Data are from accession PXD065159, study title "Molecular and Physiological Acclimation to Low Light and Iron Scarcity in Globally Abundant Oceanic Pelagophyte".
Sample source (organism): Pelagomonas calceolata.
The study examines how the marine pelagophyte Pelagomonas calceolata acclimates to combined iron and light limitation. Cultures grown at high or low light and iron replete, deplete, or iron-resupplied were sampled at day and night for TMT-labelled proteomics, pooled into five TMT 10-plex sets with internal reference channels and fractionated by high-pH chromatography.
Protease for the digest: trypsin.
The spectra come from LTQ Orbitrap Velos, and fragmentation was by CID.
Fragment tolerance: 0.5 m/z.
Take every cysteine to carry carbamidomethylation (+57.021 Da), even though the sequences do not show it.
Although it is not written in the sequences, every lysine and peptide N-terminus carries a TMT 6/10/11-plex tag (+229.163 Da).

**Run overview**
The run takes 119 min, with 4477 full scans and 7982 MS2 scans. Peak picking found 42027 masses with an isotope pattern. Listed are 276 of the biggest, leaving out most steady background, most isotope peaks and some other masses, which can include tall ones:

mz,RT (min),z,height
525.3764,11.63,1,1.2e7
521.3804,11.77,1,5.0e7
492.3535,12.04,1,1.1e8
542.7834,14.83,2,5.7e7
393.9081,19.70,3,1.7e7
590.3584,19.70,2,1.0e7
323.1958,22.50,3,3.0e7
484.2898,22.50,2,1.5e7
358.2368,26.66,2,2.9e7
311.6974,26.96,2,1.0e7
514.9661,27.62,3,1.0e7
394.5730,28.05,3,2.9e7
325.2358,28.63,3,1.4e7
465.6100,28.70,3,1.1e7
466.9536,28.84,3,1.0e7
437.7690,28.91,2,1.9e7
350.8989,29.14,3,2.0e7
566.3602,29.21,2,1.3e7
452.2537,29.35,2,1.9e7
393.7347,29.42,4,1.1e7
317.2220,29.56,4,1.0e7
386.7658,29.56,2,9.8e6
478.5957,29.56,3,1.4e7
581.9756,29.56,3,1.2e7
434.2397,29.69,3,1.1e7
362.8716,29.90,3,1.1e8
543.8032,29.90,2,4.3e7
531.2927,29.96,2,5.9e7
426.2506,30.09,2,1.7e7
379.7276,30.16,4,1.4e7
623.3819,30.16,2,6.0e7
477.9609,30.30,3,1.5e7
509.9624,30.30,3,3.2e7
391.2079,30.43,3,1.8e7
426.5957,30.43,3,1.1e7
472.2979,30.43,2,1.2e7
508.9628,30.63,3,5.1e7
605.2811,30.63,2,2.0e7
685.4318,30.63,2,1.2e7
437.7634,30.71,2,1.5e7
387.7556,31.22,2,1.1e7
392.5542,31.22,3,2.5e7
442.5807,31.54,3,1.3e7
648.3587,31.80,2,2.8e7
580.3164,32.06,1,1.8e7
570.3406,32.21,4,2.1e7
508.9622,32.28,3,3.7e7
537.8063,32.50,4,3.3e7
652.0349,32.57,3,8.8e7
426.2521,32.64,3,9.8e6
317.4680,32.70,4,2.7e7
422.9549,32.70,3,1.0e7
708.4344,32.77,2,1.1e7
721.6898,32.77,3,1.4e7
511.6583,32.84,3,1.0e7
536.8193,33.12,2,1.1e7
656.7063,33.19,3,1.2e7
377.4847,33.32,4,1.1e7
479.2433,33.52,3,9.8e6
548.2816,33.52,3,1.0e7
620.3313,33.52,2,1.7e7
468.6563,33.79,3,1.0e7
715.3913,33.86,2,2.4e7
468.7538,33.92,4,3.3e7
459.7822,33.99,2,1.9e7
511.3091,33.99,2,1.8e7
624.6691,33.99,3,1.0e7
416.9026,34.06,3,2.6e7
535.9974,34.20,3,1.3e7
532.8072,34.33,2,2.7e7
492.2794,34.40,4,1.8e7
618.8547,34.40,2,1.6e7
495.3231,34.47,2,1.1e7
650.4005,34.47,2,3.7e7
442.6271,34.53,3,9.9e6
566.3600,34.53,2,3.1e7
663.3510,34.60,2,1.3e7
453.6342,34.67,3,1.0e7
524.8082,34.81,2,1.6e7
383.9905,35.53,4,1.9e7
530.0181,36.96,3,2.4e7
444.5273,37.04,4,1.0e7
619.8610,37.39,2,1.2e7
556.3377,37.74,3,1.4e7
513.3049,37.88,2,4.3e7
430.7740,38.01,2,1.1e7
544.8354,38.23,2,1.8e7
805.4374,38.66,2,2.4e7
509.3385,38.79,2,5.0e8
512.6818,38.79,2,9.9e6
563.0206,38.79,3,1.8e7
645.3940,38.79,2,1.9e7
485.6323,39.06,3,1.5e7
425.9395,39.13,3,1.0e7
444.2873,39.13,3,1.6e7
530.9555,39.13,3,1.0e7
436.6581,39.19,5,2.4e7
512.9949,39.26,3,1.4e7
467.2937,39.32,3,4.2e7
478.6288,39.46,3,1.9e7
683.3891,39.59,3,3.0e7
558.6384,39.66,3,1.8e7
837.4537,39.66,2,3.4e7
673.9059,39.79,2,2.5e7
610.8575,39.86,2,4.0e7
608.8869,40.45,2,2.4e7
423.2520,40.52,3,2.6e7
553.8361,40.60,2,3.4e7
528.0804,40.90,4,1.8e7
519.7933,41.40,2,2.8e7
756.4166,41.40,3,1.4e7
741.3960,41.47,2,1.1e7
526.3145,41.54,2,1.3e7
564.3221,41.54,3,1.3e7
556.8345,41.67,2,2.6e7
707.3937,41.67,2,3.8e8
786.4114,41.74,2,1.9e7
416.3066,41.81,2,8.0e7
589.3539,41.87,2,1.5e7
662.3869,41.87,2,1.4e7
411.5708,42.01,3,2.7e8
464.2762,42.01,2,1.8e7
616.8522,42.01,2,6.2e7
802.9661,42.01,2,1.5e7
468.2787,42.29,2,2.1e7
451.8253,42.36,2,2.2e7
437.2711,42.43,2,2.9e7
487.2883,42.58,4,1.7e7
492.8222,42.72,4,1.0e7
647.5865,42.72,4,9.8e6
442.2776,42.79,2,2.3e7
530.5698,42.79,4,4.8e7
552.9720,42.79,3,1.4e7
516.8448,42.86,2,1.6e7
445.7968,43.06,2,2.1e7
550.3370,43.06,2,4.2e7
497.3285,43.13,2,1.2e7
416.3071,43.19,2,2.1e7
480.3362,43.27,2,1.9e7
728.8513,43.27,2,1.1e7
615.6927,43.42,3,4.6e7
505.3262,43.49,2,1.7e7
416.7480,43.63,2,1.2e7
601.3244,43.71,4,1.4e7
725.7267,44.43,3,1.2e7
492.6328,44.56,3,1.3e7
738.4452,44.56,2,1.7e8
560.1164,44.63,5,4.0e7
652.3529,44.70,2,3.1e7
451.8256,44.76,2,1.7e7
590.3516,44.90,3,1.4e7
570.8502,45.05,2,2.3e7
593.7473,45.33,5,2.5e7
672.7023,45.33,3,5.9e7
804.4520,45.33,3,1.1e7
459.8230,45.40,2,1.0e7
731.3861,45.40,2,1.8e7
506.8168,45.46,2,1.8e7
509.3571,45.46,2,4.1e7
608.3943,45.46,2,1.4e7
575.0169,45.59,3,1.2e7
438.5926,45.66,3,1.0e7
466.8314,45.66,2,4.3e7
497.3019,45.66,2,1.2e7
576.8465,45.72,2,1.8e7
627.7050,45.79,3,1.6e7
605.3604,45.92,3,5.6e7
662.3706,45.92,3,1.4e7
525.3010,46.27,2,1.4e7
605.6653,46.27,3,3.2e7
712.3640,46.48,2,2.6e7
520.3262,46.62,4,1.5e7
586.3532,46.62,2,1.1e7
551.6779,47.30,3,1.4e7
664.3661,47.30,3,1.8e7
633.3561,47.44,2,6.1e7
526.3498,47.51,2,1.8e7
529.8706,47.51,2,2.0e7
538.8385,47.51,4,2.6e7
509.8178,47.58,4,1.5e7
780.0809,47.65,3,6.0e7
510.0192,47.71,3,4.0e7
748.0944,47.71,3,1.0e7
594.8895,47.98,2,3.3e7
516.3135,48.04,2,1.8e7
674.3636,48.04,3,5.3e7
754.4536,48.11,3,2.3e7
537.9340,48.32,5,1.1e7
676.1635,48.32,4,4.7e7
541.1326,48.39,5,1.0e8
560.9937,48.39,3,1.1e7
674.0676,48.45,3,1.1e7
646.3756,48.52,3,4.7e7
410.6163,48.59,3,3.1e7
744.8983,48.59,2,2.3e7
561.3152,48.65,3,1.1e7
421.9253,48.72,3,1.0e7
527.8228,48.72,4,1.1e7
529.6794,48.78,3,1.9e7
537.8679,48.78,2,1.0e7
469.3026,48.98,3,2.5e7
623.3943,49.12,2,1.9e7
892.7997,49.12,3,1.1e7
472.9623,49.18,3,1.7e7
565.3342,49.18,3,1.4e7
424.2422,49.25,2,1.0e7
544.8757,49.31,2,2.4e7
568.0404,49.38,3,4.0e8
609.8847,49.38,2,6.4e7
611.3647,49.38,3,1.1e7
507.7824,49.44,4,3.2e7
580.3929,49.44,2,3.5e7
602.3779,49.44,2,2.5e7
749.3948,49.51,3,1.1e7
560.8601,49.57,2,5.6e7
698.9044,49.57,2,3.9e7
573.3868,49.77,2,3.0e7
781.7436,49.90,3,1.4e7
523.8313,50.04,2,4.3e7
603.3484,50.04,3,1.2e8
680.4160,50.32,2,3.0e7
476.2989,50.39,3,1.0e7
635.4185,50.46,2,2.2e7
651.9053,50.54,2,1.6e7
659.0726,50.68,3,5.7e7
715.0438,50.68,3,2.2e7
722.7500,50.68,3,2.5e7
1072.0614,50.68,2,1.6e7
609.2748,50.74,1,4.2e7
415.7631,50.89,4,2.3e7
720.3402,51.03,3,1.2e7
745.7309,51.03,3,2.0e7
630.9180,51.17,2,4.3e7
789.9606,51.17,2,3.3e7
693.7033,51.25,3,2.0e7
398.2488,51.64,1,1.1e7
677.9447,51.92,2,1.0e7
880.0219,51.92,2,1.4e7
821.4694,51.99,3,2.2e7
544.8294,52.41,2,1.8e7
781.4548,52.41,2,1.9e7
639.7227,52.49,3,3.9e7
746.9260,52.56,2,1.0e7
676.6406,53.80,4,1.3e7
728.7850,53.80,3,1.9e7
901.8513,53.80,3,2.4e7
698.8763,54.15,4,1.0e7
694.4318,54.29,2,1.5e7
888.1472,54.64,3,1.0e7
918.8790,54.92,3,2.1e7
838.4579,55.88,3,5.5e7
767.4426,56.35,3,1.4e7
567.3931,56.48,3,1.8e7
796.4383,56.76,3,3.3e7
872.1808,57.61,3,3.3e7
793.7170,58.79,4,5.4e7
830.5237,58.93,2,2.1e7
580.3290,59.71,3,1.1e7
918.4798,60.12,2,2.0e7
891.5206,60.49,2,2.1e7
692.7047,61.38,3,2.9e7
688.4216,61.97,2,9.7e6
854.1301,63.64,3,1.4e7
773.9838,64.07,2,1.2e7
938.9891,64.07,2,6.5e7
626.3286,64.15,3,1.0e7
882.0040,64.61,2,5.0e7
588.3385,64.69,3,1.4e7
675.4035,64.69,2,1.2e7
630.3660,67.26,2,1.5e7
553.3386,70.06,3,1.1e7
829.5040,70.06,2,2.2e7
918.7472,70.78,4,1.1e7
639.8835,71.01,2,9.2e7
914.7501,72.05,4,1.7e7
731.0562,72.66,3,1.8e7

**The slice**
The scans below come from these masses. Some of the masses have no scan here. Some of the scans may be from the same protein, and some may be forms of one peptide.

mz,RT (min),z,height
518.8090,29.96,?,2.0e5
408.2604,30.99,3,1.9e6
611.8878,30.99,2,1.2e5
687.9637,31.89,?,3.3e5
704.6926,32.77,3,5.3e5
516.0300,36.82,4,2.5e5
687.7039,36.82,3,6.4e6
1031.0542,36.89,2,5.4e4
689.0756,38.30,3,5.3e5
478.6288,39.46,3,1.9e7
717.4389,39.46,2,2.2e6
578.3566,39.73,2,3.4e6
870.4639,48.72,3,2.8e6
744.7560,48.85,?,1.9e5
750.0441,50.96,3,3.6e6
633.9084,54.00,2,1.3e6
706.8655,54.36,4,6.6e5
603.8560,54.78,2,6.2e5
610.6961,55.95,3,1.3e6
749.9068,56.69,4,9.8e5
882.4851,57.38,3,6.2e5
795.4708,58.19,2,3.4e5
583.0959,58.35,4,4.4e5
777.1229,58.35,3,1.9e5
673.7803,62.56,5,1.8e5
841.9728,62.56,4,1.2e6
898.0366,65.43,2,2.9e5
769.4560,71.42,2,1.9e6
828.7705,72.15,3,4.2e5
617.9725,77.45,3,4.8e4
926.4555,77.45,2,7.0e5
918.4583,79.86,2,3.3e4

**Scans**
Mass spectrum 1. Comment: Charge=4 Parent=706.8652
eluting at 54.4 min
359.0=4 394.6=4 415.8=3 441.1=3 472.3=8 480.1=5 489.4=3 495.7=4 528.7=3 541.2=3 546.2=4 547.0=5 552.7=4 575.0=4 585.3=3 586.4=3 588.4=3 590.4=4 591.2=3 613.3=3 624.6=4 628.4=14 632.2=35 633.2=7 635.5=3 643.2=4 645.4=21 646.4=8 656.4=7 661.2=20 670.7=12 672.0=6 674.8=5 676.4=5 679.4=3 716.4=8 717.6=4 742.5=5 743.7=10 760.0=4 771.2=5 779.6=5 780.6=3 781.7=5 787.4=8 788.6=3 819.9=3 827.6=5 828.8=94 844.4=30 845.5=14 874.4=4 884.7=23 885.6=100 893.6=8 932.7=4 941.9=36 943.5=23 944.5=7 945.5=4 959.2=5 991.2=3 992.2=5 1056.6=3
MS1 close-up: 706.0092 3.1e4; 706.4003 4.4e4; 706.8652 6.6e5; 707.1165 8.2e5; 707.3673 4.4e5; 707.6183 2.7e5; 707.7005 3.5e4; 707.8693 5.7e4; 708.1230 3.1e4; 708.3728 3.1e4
Peak identities: 588.4 [y4], 645.4 [y5], 716.4 [y6], 787.4 [y7], 844.4 [y8], 943.5 [y9], 472.3 [y9^2], 1056.6 [y10], 632.2 [b8^2], 661.2 [b9^2], 828.8 [b12^2], 941.9 [b14^2], 991.2 [b15^2], 628.4 [y5-NH3], 646.4 [y5+i], 717.6 [y6+i], 845.5 [y8+i], 944.5 [y9+i]
Candidate sequences:
  KAGDFNGDGYGDIIVGAAGFEHR (prob. 99%)

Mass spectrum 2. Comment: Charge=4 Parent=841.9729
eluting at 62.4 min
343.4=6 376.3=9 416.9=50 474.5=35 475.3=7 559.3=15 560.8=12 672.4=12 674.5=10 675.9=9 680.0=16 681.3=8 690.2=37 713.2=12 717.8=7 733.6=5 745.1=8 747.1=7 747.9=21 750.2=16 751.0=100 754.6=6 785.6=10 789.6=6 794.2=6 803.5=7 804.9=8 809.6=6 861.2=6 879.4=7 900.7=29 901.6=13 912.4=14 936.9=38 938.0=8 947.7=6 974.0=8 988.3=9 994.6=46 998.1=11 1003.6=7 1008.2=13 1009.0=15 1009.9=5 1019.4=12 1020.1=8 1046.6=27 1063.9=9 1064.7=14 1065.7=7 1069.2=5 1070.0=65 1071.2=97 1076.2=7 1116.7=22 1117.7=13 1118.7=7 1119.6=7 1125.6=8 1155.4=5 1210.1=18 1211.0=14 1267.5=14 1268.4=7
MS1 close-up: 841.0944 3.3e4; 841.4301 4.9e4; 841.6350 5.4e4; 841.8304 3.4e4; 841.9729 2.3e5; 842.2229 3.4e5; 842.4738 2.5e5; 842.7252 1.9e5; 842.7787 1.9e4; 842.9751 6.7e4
Peak identities: 376.3 [y1], 733.6 [y2], 416.9 [y3^2], 947.7 [y4], 474.5 [y4^2], 690.2 [y8^2], 804.9 [y10^2], 1019.4 [y12^2], 680.0 [y12^3], 343.4 [b1], 559.3 [b3], 672.4 [b4], 785.6 [b5], 900.7 [b6], 1116.7 [b8], 879.4 [b12^2], 936.9 [b13^2], 1210.1 [b18^2], 1267.5 [b19^2], 560.8 [y11^3 or y6^2], 901.6 [b6+i], 1117.7 [b8+i]
Candidate sequences:
  LSELLDTDVIKADDCVGDDVKK (prob. 99%)

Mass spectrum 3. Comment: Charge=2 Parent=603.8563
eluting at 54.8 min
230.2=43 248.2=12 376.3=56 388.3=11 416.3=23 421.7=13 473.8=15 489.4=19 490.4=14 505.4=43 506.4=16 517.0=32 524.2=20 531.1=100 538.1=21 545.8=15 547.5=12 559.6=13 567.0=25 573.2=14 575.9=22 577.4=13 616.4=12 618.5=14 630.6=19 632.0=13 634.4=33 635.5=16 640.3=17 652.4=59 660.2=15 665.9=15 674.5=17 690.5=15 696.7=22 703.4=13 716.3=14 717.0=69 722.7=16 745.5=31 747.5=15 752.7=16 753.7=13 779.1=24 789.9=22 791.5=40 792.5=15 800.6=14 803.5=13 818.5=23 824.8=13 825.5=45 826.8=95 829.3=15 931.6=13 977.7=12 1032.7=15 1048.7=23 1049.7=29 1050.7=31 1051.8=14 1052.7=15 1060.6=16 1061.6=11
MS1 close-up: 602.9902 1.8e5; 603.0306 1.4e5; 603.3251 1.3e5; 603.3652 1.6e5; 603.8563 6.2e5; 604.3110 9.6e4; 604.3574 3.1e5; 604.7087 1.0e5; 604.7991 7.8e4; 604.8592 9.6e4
Peak identities: 490.4 [y4], 577.4 [y5], 690.5 [y6], 791.5 [y7], 416.3 [b1], 818.5 [b5], 931.6 [b6], 1032.7 [b7], 800.6 [b5-H2O], 388.3 [a1], 489.4 [a2], 792.5 [y7+i]
Candidate sequences:
  WTISTLTR (prob. 99%)

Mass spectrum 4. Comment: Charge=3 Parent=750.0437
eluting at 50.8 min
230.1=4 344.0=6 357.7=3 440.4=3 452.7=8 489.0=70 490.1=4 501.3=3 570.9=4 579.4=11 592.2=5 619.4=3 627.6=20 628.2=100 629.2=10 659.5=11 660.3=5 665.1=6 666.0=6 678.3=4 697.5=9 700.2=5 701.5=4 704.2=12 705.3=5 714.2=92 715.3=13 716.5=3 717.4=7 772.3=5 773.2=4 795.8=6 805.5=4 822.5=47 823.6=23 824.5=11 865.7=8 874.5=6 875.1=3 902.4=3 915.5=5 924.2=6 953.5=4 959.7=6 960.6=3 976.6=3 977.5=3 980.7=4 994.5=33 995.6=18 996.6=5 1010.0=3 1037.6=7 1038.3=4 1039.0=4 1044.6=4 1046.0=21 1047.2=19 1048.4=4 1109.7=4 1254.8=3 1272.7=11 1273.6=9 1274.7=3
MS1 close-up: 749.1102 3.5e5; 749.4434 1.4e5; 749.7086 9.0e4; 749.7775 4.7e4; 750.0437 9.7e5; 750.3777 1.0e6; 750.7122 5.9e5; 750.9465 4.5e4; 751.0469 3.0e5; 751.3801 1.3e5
Peak identities: 501.3 [y4], 659.5 [y6], 822.5 [y7], 994.5 [y9], 1109.7 [y10], 1272.7 [y11], 953.5 [y16^2], 976.6 [b6], 489.0 [b6^2], 1254.8 [b8], 628.2 [b8^2], 714.2 [b10^2], 874.5 [b13^2], 924.2 [b14^2], 980.7 [b15^2], 1037.6 [b16^2], 805.5 [y7-NH3], 977.5 [y9-NH3], 697.5 [b4-NH3], 660.3 [y6+i], 823.6 [y7+i], 995.6 [y9+i], 1273.6 [y11+i]
Candidate sequences:
  LTNRFDYDGDYGTVLNR (prob. 99%)

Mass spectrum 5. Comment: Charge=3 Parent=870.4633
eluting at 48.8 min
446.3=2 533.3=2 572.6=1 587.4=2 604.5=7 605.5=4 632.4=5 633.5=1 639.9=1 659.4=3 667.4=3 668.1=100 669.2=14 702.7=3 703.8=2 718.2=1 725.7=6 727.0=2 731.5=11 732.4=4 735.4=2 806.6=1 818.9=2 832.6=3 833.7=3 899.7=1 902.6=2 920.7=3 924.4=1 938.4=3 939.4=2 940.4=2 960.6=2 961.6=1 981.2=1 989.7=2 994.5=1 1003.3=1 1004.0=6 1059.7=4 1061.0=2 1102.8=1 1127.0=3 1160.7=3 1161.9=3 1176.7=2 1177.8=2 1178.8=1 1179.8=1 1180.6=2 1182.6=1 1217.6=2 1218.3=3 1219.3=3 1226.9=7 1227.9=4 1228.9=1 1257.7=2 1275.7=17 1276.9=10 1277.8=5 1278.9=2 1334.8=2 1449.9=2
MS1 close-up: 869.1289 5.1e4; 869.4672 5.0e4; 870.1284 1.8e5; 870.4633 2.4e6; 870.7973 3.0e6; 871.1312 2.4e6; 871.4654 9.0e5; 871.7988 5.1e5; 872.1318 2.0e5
Peak identities: 920.7 [y9], 1334.8 [y11], 668.1 [y11^2], 725.7 [y12^2], 533.3 [b3], 632.4 [b4], 731.5 [b5], 832.6 [b6], 1059.7 [b8], 1160.7 [b9], 1275.7 [b10], 938.4 [b14^2], 1218.3 [b20^2], 633.5 [b4+i], 732.4 [b5+i], 1276.9 [b10+i]
Candidate sequences:
  ESSVVTQVTN[Deamidated]GKNAMPAFGGR (prob. 98%)

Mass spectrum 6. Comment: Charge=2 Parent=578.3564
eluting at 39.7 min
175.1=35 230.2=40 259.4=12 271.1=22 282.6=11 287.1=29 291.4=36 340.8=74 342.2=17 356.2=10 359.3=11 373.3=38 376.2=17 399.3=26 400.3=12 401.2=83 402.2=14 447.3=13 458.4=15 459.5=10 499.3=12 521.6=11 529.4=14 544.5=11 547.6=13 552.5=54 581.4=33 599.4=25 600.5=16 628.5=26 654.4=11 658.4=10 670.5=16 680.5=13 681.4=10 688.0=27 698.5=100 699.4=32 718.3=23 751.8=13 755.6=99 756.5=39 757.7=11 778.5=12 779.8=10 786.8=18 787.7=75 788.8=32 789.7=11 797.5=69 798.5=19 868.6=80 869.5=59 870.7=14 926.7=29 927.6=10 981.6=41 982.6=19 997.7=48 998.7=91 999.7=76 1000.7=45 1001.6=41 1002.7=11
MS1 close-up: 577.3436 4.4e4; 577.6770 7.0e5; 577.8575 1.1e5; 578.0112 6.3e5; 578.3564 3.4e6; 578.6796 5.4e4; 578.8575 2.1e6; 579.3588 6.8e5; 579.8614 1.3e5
Peak identities: 175.1 [y1], 359.3 [y3], 458.4 [y4], 658.4 [y6], 755.6 [y7], 869.5 [y8], 287.1 [b1], 401.2 [b2], 599.4 [b4], 698.5 [b5], 797.5 [b6], 868.6 [b7], 981.6 [b8], 680.5 [b5-H2O], 373.3 [a2], 402.2 [b2+i], 699.4 [b5+i], 756.5 [y7+i], 798.5 [b6+i], 982.6 [b8+i]
Candidate sequences:
  GNPTVVALR (prob. 99%)

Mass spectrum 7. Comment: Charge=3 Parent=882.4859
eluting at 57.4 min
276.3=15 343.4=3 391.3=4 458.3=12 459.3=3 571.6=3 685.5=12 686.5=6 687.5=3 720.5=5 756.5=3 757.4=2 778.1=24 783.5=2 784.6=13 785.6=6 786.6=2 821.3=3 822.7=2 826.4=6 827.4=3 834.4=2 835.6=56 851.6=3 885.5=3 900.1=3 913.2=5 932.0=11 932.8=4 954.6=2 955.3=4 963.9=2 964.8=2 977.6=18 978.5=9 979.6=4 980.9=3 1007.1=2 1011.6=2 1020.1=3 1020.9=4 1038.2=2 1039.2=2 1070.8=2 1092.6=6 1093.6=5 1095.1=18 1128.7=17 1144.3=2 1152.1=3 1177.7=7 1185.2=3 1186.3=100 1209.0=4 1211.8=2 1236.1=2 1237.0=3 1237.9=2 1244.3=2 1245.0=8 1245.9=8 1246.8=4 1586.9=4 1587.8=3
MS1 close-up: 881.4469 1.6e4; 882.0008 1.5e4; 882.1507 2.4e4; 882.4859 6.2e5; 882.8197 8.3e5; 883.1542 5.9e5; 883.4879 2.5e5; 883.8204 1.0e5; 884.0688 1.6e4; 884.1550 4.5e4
Peak identities: 276.3 [y2], 391.3 [y3], 720.5 [y6], 977.6 [y9], 1092.6 [y10], 932.0 [y15^2], 1038.2 [y17^2], 1152.1 [y19^2], 343.4 [b1], 458.3 [b2], 571.6 [b3], 685.5 [b4], 784.6 [b5], 913.2 [b13^2], 1020.1 [b15^2], 1070.8 [b16^2], 459.3 [b2+i], 686.5 [b4+i], 785.6 [b5+i], 978.5 [y9+i], 1093.6 [y10+i]
Candidate sequences:
  LDLNVPLSKDDGVTITDDTR (prob. 99%)

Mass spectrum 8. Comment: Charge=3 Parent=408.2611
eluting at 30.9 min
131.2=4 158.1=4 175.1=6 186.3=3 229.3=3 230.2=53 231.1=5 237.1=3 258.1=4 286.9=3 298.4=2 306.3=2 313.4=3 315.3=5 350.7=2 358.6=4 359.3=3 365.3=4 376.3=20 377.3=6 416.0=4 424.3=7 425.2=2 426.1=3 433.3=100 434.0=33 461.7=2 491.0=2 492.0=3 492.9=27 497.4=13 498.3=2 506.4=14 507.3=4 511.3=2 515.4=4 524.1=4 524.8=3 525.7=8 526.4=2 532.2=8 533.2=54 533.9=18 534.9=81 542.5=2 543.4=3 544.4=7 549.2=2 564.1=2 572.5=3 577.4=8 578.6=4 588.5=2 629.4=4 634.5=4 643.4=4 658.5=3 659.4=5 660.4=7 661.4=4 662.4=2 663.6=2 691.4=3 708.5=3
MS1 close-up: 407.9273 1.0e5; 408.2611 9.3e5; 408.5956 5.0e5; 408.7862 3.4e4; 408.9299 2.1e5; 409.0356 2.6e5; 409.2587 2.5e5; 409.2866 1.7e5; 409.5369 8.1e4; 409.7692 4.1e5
Peak identities: 376.3 [y1], 506.4 [b2], 577.4 [b3], 634.5 [b4], 691.4 [b5], 365.3 [a1], 377.3 [y1+i], 507.3 [b2+i], 578.6 [b3+i]
Candidate sequences:
  YLAGGRK (prob. 90%)

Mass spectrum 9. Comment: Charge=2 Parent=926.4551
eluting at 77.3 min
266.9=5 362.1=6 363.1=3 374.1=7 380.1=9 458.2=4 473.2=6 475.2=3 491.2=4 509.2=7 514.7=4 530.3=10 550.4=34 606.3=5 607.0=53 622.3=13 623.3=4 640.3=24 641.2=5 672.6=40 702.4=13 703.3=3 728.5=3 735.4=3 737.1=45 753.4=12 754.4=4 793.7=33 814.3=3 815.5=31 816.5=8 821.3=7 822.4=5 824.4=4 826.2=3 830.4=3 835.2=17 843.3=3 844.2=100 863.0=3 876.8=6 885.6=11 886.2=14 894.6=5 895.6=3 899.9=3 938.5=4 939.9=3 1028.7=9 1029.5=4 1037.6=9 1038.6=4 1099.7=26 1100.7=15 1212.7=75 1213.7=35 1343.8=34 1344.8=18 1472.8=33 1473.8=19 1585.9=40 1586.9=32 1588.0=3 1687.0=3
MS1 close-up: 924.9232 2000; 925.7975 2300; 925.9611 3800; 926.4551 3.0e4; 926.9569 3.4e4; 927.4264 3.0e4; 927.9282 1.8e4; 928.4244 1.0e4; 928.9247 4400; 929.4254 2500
Peak identities: 509.2 [y4], 640.3 [y5], 753.4 [y6], 824.4 [y7], 938.5 [y8], 1037.6 [y9], 530.3 [b3], 702.4 [b5], 815.5 [b6], 1028.7 [b8], 1099.7 [b9], 1212.7 [b10], 1343.8 [b11], 1472.8 [b12], 1585.9 [b13], 1687.0 [b14], 491.2 [y4-H2O], 622.3 [y5-H2O], 735.4 [y6-H2O], 641.2 [y5+i], 703.3 [b5+i], 754.4 [y6+i], 816.5 [b6+i], 1029.5 [b8+i], 1038.6 [y9+i], 1100.7 [b9+i], 1213.7 [b10+i], 1344.8 [b11+i], 1473.8 [b12+i], 1586.9 [b13+i]
Candidate sequences:
  ANDGDIVNAIMELTM[Oxidation] (prob. 99%)

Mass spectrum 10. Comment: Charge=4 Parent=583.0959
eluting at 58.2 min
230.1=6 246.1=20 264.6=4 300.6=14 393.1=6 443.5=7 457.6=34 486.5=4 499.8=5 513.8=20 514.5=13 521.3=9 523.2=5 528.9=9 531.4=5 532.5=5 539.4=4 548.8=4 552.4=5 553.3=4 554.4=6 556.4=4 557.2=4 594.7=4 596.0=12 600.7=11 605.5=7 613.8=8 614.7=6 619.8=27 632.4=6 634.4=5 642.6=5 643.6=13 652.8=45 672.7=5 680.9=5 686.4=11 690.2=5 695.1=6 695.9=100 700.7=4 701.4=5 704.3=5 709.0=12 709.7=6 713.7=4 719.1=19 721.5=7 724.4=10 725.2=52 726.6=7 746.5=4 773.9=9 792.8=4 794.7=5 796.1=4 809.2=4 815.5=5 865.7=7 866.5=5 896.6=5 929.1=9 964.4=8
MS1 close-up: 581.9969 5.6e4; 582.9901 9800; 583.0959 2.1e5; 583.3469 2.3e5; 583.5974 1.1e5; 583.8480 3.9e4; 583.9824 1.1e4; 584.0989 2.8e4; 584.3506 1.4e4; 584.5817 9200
Peak identities: 246.1 [y2], 531.4 [y5], 632.4 [y6], 746.5 [y7], 552.4 [y8^2], 596.0 [y9^2], 709.0 [y11^2], 809.2 [y13^2], 865.7 [y14^2], 300.6 [b3^2], 513.8 [b7^2], 528.9 [b10^3], 600.7 [b12^3], 619.8 [b13^3], 695.9 [b15^3], 719.1 [b16^3], 643.6 [y10-H2O^2], 457.6 [b6^2 or a2], 652.8 [y10^2 or b14^3]
Candidate sequences:
  VRDIAELISKNTGVEAR (prob. 99%)

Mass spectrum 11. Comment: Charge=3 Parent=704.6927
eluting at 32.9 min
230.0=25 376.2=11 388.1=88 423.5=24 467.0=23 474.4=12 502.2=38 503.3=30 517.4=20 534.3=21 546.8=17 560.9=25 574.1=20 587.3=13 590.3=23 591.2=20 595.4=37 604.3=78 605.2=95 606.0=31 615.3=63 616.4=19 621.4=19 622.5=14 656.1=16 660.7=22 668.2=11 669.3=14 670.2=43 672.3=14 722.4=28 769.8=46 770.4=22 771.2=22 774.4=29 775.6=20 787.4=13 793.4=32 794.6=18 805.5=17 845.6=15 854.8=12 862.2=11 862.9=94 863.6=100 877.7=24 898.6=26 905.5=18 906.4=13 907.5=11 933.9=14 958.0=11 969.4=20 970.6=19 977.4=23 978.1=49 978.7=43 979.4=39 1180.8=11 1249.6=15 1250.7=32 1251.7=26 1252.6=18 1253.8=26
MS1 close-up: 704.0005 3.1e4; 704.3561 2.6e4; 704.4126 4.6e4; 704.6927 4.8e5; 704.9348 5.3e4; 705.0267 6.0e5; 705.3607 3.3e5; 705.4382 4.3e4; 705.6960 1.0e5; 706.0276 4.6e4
Peak identities: 388.1 [y4], 574.1 [y6], 774.4 [y8], 905.5 [y9], 877.7 [y15^2], 845.6 [b3], 423.5 [b3^2], 467.0 [b4^2], 517.4 [b5^2], 560.9 [b6^2], 604.3 [b7^2], 670.2 [b8^2], 769.8 [b10^2], 805.5 [b11^2], 862.9 [b12^2], 898.6 [b13^2], 933.9 [b14^2], 969.4 [b15^2], 906.4 [y9+i]
Candidate sequences:
  EKESTSSMAEADAAAR (prob. 99%)

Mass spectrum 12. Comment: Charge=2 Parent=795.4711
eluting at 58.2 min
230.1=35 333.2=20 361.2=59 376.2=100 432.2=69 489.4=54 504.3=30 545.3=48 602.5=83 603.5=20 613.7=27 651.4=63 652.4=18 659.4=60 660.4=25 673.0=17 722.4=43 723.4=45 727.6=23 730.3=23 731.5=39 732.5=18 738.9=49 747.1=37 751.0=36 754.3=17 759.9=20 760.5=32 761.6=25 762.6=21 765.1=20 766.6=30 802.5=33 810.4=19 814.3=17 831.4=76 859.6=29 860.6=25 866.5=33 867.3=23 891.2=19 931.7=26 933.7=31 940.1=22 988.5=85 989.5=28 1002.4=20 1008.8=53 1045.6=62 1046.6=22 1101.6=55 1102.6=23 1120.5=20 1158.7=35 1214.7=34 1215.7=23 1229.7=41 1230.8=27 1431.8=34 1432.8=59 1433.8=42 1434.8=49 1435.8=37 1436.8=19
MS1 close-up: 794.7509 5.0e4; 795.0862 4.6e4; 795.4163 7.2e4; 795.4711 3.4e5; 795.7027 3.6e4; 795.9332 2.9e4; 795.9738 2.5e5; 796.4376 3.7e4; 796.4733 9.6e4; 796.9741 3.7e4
Peak identities: 376.2 [y1], 489.4 [y2], 602.5 [y3], 731.5 [y4], 802.5 [y5], 931.7 [y6], 1045.6 [y7], 1158.7 [y8], 1229.7 [y9], 361.2 [b1], 432.2 [b2], 545.3 [b3], 659.4 [b4], 859.6 [b6], 988.5 [b7], 1101.6 [b8], 1214.7 [b9], 333.2 [a1], 603.5 [y3+i], 660.4 [b4+i], 732.5 [y4+i], 989.5 [b7+i], 1046.6 [y7+i], 1102.6 [b8+i], 1215.7 [b9+i], 1230.8 [y9+i]
Candidate sequences:
  MALNEAELLK (prob. 99%)

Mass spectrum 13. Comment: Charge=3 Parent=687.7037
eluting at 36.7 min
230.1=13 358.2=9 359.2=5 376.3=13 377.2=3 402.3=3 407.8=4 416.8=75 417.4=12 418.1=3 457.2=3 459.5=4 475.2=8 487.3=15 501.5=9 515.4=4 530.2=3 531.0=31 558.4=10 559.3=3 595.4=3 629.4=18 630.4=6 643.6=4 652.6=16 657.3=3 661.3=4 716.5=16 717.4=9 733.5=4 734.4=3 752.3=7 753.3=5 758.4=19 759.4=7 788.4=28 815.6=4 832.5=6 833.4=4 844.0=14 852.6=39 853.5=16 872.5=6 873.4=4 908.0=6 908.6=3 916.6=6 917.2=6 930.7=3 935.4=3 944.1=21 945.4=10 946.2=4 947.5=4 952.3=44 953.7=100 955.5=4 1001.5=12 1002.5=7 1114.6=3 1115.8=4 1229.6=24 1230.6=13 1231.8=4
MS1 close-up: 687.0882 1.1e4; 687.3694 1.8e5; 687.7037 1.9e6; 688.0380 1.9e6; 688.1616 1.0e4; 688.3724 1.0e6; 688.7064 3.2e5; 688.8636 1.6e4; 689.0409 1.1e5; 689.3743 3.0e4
Peak identities: 376.3 [y1], 733.5 [y4], 832.5 [y5], 416.8 [y5^2], 947.5 [y6], 531.0 [y7^2], 595.4 [y8^2], 652.6 [y9^2], 852.6 [y13^2], 358.2 [b1], 487.3 [b2], 558.4 [b3], 629.4 [b4], 758.4 [b5], 872.5 [b6], 1001.5 [b7], 501.5 [b7^2], 1114.6 [b8], 1229.6 [b9], 515.4 [y2-NH3], 716.5 [y4-NH3], 815.6 [y5-NH3], 377.2 [y1+i], 559.3 [b3+i], 630.4 [b4+i], 717.4 [y4-NH3+i], 759.4 [b5+i], 833.4 [y5+i], 873.4 [b6+i], 1002.5 [b7+i], 1230.6 [b9+i]
Candidate sequences:
  QEAAENELDVSNRK (prob. 99%)

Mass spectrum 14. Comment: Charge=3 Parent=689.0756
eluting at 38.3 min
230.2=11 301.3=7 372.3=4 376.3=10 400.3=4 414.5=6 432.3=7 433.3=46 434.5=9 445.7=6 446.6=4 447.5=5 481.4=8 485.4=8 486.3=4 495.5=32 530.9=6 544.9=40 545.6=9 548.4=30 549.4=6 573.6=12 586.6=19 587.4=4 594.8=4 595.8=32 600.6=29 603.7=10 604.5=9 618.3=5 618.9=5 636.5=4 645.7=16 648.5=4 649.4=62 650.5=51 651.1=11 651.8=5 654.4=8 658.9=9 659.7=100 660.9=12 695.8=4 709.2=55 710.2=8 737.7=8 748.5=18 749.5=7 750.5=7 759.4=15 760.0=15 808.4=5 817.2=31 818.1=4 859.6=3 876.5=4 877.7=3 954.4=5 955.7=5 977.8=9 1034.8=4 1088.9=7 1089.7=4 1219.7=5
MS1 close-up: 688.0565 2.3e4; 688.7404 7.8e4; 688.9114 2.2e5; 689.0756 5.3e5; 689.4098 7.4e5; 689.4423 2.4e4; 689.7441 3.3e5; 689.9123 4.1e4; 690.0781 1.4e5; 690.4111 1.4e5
Peak identities: 376.3 [y1], 433.3 [y2], 548.4 [y3], 649.4 [y4], 748.5 [y5], 876.5 [y6], 495.5 [b5^2], 544.9 [b6^2], 595.8 [b7^2], 659.7 [b8^2], 709.2 [b9^2], 759.4 [b10^2], 817.2 [b11^2], 586.6 [b7-H2O^2], 434.5 [y2+i], 549.4 [y3+i], 749.5 [y5+i]
Candidate sequences:
  KESSVVTQVTN[Deamidated]GK (prob. 99%)

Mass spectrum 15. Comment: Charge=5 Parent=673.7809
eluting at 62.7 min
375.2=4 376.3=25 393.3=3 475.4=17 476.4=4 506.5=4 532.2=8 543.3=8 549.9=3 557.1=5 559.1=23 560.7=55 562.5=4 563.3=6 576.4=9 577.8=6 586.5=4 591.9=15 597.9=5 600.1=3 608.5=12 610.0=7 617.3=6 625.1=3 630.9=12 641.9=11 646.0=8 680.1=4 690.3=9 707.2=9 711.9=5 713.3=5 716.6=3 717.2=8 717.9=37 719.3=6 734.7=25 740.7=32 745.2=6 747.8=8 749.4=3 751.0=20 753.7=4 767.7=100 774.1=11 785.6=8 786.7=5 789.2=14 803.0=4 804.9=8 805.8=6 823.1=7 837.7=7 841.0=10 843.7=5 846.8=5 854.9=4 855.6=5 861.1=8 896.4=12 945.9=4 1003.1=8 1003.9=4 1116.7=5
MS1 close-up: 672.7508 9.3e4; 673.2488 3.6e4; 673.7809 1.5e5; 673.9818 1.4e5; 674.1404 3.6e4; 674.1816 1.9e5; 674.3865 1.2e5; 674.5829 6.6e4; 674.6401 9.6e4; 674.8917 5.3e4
The same neutral mass as scan 2, at another charge and at about the same time. Shared peaks include that scan's b5, b8, y1, y8^2 and y10^2.
Peak identities: 376.3 [y1], 690.3 [y8^2], 804.9 [y10^2], 789.2 [y15^3], 785.6 [b5], 1116.7 [b8], 608.5 [b9^2], 559.1 [b3 or b8^2], 560.7 [y11^3 or y6^2]
Candidate sequences:
  LSELLDTDVIKADDCVGDDVKK (prob. 99%)

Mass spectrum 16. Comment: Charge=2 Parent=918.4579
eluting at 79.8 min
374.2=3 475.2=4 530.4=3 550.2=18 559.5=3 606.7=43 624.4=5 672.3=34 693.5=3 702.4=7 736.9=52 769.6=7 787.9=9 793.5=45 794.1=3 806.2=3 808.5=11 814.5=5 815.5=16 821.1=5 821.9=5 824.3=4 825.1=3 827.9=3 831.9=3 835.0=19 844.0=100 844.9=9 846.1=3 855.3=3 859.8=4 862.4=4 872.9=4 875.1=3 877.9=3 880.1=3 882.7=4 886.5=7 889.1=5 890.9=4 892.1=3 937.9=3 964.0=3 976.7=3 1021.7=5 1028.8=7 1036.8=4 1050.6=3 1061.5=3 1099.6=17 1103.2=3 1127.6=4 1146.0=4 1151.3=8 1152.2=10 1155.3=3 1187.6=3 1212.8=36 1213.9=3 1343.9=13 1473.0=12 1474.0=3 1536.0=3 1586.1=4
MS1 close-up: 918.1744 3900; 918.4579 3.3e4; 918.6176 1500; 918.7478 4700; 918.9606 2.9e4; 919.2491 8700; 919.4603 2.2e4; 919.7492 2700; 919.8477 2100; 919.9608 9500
Against scan 9, the neutral mass is about 15.99 Da lighter. The peaks in common include that scan's b5, b6, b8, b9, b10, b11, b12 and b13. Moved by the same mass: scan 9's y5 to 624.4, y7 to 808.5, y9 to 1021.7.
Peak identities: 624.4 [y5], 808.5 [y7], 1021.7 [y9], 1536.0 [y14], 530.4 [b3], 702.4 [b5], 815.5 [b6], 1028.8 [b8], 1099.6 [b9], 1212.8 [b10], 1343.9 [b11], 1473.0 [b12], 1586.1 [b13], 475.2 [y4-H2O], 559.5 [a4], 1213.9 [b10+i], 1474.0 [b12+i]
Candidate sequences:
  ANDGDIVNAIMELTM (prob. 99%)

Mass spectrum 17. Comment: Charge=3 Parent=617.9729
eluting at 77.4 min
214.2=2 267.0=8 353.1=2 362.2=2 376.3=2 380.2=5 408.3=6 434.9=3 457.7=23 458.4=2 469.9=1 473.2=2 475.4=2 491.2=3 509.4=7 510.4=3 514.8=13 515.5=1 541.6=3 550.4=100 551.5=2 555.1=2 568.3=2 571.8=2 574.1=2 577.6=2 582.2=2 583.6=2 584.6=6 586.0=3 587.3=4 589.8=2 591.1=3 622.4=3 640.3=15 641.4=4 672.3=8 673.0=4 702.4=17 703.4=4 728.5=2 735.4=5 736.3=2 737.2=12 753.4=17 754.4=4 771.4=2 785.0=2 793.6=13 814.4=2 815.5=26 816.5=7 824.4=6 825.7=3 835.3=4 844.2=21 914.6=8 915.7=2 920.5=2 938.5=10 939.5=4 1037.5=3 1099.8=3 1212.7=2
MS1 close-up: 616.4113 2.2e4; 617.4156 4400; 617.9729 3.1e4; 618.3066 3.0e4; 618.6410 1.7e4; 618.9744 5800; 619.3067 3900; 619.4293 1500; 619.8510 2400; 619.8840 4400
The same neutral mass as scan 9, at another charge and at about the same time. Shared peaks include scan 9's b6, b10, y4, y5, y6, y7, y8 and y9.
Peak identities: 267.0 [y2], 380.2 [y3], 509.4 [y4], 640.3 [y5], 753.4 [y6], 824.4 [y7], 938.5 [y8], 1037.5 [y9], 587.3 [b4], 702.4 [b5], 815.5 [b6], 914.6 [b7], 457.7 [b7^2], 514.8 [b8^2], 550.4 [b9^2], 1212.7 [b10], 672.3 [b11^2], 737.2 [b12^2], 793.6 [b13^2], 844.2 [b14^2], 491.2 [y4-H2O], 735.4 [y6-H2O], 920.5 [y8-H2O], 510.4 [y4+i], 641.4 [y5+i], 703.4 [b5+i], 736.3 [y6-H2O+i], 754.4 [y6+i], 816.5 [b6+i], 915.7 [b7+i], 939.5 [y8+i]
Candidate sequences:
  ANDGDIVNAIMELTM[Oxidation] (prob. 99%)

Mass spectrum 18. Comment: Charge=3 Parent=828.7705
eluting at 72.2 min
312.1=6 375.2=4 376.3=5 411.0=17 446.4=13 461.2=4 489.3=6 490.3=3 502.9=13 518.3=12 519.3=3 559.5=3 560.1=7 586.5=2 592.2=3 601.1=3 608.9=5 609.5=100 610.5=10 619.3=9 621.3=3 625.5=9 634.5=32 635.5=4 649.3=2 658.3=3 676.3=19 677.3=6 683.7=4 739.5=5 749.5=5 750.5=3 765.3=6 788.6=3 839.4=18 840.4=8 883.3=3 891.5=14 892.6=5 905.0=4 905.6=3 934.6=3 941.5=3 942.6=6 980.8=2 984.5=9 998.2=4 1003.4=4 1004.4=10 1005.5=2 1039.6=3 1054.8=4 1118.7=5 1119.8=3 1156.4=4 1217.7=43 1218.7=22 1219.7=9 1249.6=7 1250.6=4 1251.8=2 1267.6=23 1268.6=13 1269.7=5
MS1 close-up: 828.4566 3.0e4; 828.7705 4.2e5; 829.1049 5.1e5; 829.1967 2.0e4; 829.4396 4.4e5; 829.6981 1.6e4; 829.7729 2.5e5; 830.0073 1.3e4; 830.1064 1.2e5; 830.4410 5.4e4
Peak identities: 461.2 [y4], 518.3 [y5], 619.3 [y6], 676.3 [y7], 839.4 [y8], 1039.6 [y10], 1267.6 [y12], 634.5 [y12^2], 998.2 [y19^2], 1054.8 [y20^2], 621.3 [b3], 749.5 [b4], 411.0 [b5^2], 891.5 [b6], 446.4 [b6^2], 502.9 [b7^2], 1118.7 [b8], 1217.7 [b9], 609.5 [b9^2], 905.0 [b14^2], 984.5 [b16^2], 658.3 [y7-H2O], 1249.6 [y12-H2O], 625.5 [y12-H2O^2], 519.3 [y5+i], 677.3 [y7+i], 750.5 [b4+i], 840.4 [y8+i], 892.6 [b6+i], 1119.8 [b8+i], 1218.7 [b9+i], 1268.6 [y12+i]
Candidate sequences:
  FLMQAALNVPMTVYGTGGQTR (prob. 99%)

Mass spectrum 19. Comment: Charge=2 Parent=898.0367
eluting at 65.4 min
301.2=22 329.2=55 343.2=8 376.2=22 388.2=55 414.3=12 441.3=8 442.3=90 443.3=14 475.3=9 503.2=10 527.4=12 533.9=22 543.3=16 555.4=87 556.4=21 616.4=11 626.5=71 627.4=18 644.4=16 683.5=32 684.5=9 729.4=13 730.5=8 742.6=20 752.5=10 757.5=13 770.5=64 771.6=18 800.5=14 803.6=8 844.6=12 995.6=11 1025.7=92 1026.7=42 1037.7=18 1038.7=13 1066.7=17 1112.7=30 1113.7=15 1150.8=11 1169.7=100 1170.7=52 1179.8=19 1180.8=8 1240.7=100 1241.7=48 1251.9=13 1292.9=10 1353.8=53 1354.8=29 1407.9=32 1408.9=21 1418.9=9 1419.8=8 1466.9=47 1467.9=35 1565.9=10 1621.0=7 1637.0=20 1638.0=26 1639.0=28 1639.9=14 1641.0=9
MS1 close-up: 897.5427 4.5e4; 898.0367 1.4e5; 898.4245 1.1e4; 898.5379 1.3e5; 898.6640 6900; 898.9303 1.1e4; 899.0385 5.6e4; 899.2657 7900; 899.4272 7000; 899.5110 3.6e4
Peak identities: 388.2 [y4], 503.2 [y5], 616.4 [y6], 729.4 [y7], 800.5 [y8], 1025.7 [y10], 1112.7 [y11], 1169.7 [y12], 1240.7 [y13], 1353.8 [y14], 1466.9 [y15], 329.2 [b1], 442.3 [b2], 555.4 [b3], 626.5 [b4], 683.5 [b5], 770.5 [b6], 995.6 [b8], 1066.7 [b9], 1179.8 [b10], 1292.9 [b11], 1407.9 [b12], 1621.0 [b15], 752.5 [b6-H2O], 301.2 [a1], 414.3 [a2], 527.4 [a3], 742.6 [a6], 443.3 [b2+i], 556.4 [b3+i], 627.4 [b4+i], 684.5 [b5+i], 730.5 [y7+i], 771.6 [b6+i], 1026.7 [y10+i], 1113.7 [y11+i], 1170.7 [y12+i], 1180.8 [b10+i], 1241.7 [y13+i], 1354.8 [y14+i], 1408.9 [b12+i], 1467.9 [y15+i]
Candidate sequences:
  VLLAGSPQALIDAAAR (prob. 99%)

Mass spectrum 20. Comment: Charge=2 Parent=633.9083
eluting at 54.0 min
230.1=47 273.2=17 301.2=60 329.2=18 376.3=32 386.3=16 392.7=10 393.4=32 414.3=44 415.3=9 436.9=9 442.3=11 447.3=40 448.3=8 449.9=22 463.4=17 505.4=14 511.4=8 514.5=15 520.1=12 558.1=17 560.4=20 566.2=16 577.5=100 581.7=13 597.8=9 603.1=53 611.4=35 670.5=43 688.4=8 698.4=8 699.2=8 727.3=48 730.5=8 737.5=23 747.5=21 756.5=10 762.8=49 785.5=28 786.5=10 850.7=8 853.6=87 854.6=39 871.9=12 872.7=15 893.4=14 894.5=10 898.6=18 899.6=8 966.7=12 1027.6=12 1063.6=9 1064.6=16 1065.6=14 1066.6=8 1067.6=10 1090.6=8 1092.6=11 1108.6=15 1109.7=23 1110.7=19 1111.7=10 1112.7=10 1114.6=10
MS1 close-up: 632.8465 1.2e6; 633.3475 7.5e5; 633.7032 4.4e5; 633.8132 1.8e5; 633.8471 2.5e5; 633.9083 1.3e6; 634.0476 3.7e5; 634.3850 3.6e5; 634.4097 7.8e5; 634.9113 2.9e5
Peak identities: 756.5 [y6], 853.6 [y7], 966.7 [y8], 301.2 [b1], 414.3 [b2], 511.4 [b3], 737.5 [b5], 850.7 [b6], 1092.6 [b8], 273.2 [a1], 386.3 [a2], 415.3 [b2+i], 854.6 [y7+i]
Candidate sequences:
  AIPIILQNR (prob. 75%)
  another sequence or form (prob. 25%)

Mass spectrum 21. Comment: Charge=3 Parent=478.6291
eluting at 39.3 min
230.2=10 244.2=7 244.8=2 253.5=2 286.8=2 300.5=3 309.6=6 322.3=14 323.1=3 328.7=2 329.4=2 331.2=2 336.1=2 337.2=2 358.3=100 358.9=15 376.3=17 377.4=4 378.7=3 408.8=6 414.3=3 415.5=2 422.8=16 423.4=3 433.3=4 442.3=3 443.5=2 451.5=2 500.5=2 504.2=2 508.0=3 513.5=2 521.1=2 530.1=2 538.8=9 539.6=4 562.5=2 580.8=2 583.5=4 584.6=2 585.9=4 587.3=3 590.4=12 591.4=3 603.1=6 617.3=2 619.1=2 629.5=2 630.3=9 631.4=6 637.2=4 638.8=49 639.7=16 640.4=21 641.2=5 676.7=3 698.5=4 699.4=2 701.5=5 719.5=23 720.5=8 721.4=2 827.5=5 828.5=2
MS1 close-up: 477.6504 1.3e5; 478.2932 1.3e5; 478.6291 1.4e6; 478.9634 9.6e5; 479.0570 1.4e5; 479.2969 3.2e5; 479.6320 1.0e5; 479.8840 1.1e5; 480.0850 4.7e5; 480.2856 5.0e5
Peak identities: 376.3 [y1], 590.4 [y3], 719.5 [y4], 331.2 [b1], 422.8 [b5^2], 358.3 [b4^2 or y1-H2O], 377.4 [y1+i], 591.4 [y3+i], 720.5 [y4+i]
Candidate sequences:
  TRIDELTK (prob. 85%)
  another sequence or form (prob. 15%)

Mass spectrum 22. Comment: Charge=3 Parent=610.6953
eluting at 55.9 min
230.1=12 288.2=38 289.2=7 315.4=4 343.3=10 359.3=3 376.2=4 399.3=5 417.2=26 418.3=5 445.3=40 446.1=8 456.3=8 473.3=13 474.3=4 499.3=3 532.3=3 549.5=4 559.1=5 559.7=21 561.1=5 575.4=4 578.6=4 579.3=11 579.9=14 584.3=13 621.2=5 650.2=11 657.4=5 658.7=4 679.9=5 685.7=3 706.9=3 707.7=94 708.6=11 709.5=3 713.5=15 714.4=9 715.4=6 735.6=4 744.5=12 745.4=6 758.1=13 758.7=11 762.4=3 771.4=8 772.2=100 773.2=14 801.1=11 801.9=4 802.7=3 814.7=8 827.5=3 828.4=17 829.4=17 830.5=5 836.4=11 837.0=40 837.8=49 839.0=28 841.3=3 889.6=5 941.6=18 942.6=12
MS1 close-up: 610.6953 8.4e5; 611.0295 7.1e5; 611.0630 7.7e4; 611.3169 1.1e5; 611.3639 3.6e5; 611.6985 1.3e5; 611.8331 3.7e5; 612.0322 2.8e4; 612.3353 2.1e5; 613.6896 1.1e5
Peak identities: 288.2 [y2], 417.2 [y3], 532.3 [y4], 889.6 [y5], 445.3 [y5^2], 559.7 [y7^2], 744.5 [y10^2], 343.3 [b1], 456.3 [b2], 584.3 [b3], 713.5 [b4], 941.6 [b6], 650.2 [b7^2], 707.7 [b8^2], 772.2 [b9^2], 828.4 [b10^2], 399.3 [y3-H2O], 418.3 [y3+i], 714.4 [b4+i], 942.6 [b6+i]
Candidate sequences:
  LLQELDKDELR (prob. 99%)

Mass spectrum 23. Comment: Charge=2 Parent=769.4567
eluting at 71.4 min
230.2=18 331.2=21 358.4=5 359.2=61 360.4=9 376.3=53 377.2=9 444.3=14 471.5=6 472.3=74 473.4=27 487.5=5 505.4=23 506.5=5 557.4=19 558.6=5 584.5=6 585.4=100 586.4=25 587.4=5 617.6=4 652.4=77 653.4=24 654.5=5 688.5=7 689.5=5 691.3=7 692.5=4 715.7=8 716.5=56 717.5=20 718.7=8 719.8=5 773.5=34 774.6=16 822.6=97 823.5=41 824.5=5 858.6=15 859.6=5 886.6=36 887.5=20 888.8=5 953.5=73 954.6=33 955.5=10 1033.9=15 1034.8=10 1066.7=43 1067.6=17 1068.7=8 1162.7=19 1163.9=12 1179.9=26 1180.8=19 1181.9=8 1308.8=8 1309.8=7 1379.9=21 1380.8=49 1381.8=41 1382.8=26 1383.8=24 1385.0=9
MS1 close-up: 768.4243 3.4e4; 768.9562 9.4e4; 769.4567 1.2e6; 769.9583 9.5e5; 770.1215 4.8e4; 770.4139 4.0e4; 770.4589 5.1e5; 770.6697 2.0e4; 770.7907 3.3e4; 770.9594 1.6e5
Peak identities: 376.3 [y1], 505.4 [y2], 652.4 [y3], 822.6 [y5], 953.5 [y6], 1066.7 [y7], 1179.9 [y8], 359.2 [b1], 472.3 [b2], 585.4 [b3], 716.5 [b4], 773.5 [b5], 886.6 [b6], 1162.7 [b8], 358.4 [y1-H2O], 487.5 [y2-H2O], 331.2 [a1], 444.3 [a2], 557.4 [a3], 688.5 [a4], 858.6 [a6], 360.4 [b1+i], 377.2 [y1+i], 473.4 [b2+i], 506.5 [y2+i], 586.4 [b3+i], 653.4 [y3+i], 717.5 [b4+i], 774.6 [b5+i], 823.5 [y5+i], 887.5 [b6+i], 954.6 [y6+i], 1067.6 [y7+i], 1163.9 [b8+i], 1180.8 [y8+i]
Candidate sequences:
  ELLMGIFEK (prob. 99%)

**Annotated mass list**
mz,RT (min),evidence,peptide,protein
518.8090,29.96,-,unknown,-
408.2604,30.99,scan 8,YLAGGRK,Cytochrome c-553 (A0A7S3ZWI2)
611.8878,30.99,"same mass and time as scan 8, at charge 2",YLAGGRK,Cytochrome c-553 (A0A7S3ZWI2)
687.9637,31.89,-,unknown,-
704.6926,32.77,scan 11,EKESTSSMAEADAAAR,Uncharacterized protein (A0A7S4A262)
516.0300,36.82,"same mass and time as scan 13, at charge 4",QEAAENELDVSNRK,NAD-dependent epimerase/dehydratase domain-containing protein (A0A7S4A1T3)
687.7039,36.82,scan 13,QEAAENELDVSNRK,NAD-dependent epimerase/dehydratase domain-containing protein (A0A7S4A1T3)
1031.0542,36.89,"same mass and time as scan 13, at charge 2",QEAAENELDVSNRK,NAD-dependent epimerase/dehydratase domain-containing protein (A0A7S4A1T3)
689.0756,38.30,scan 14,KESSVVTQVTN[Deamidated]GK,Cytochrome c-553 (A0A7S3ZWI2)
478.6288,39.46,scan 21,TRIDELTK,"ATP synthase subunit d, mitochondrial (A0A7S3ZPJ3)"
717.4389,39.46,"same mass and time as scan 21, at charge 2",TRIDELTK,"ATP synthase subunit d, mitochondrial (A0A7S3ZPJ3)"
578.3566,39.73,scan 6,GNPTVVALR,Bestrophin homolog (A0A8J2X4G4)
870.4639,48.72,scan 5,ESSVVTQVTN[Deamidated]GKNAMPAFGGR,Cytochrome c-553 (A0A7S3ZWI2)
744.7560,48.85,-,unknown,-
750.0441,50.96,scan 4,LTNRFDYDGDYGTVLNR,NAD-dependent epimerase/dehydratase domain-containing protein (A0A7S4A1T3)
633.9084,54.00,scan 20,AIPIILQNR (uncertain),"RNA helicase (A0A8J2SS98), if the peptide is right"
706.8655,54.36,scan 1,KAGDFNGDGYGDIIVGAAGFEHR,Integrin alpha-2 domain-containing protein (A0A8J2X0J0)
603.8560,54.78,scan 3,WTISTLTR,Uncharacterized protein (A0A7S4A262)
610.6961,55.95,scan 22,LLQELDKDELR,Bestrophin homolog (A0A8J2X4G4)
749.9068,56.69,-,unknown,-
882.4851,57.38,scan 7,LDLNVPLSKDDGVTITDDTR,Phosphoglycerate kinase (A0A8J2WNG7)
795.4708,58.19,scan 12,MALNEAELLK,"ATP synthase subunit d, mitochondrial (A0A7S3ZPJ3)"
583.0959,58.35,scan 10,VRDIAELISKNTGVEAR,NAD-dependent epimerase/dehydratase domain-containing protein (A0A7S4A1T3)
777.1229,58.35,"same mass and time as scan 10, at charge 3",VRDIAELISKNTGVEAR,NAD-dependent epimerase/dehydratase domain-containing protein (A0A7S4A1T3)
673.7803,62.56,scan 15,LSELLDTDVIKADDCVGDDVKK,Phosphoglycerate kinase (A0A8J2WNG7)
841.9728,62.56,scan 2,LSELLDTDVIKADDCVGDDVKK,Phosphoglycerate kinase (A0A8J2WNG7)
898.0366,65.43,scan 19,VLLAGSPQALIDAAAR,Uncharacterized protein (A0A7S4A262)
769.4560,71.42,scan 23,ELLMGIFEK,RNA helicase (A0A8J2SS98)
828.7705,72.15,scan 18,FLMQAALNVPMTVYGTGGQTR,NAD-dependent epimerase/dehydratase domain-containing protein (A0A7S4A1T3)
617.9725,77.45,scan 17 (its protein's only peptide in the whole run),ANDGDIVNAIMELTM[Oxidation],NAC-A/B domain-containing protein (A0A7S3ZZ93) (rests on one peptide)
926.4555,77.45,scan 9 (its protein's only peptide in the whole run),ANDGDIVNAIMELTM[Oxidation],NAC-A/B domain-containing protein (A0A7S3ZZ93) (rests on one peptide)
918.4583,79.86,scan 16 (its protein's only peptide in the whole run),ANDGDIVNAIMELTM,NAC-A/B domain-containing protein (A0A7S3ZZ93) (rests on one peptide)

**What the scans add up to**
- Scans 2, 7 and 15: 2 peptides of Phosphoglycerate kinase (PECAL_4P15220, A0A8J2WNG7). These scans cover residues 48-67 and 111-132 of its 428 residues.
- Scans 3, 11 and 19: 3 peptides of Uncharacterized protein (PCAL00307_LOCUS16738, A0A7S4A262). These scans cover residues 296-311, 429-444 and 730-737 of its 1154 residues.
- Scans 4, 10, 13 and 18: 4 peptides of NAD-dependent epimerase/dehydratase domain-containing protein (PCAL00307_LOCUS16450, A0A7S4A1T3). These scans cover residues 268-305, 343-359 and 366-379 of its 448 residues.
- Scans 5, 8 and 14: 3 peptides of Cytochrome c-553 (PCAL00307_LOCUS11622, A0A7S3ZWI2). These scans cover residues 213-240 of its 264 residues.
- Scans 6 and 22: 2 peptides of Bestrophin homolog (PECAL_6P18780, A0A8J2X4G4). These scans cover residues 211-221 and 416-424 of its 538 residues.
- Scans 12 and 21: 2 peptides of ATP synthase subunit d, mitochondrial (PCAL00307_LOCUS5158, A0A7S3ZPJ3). These scans cover residues 45-54 and 119-126 of its 170 residues.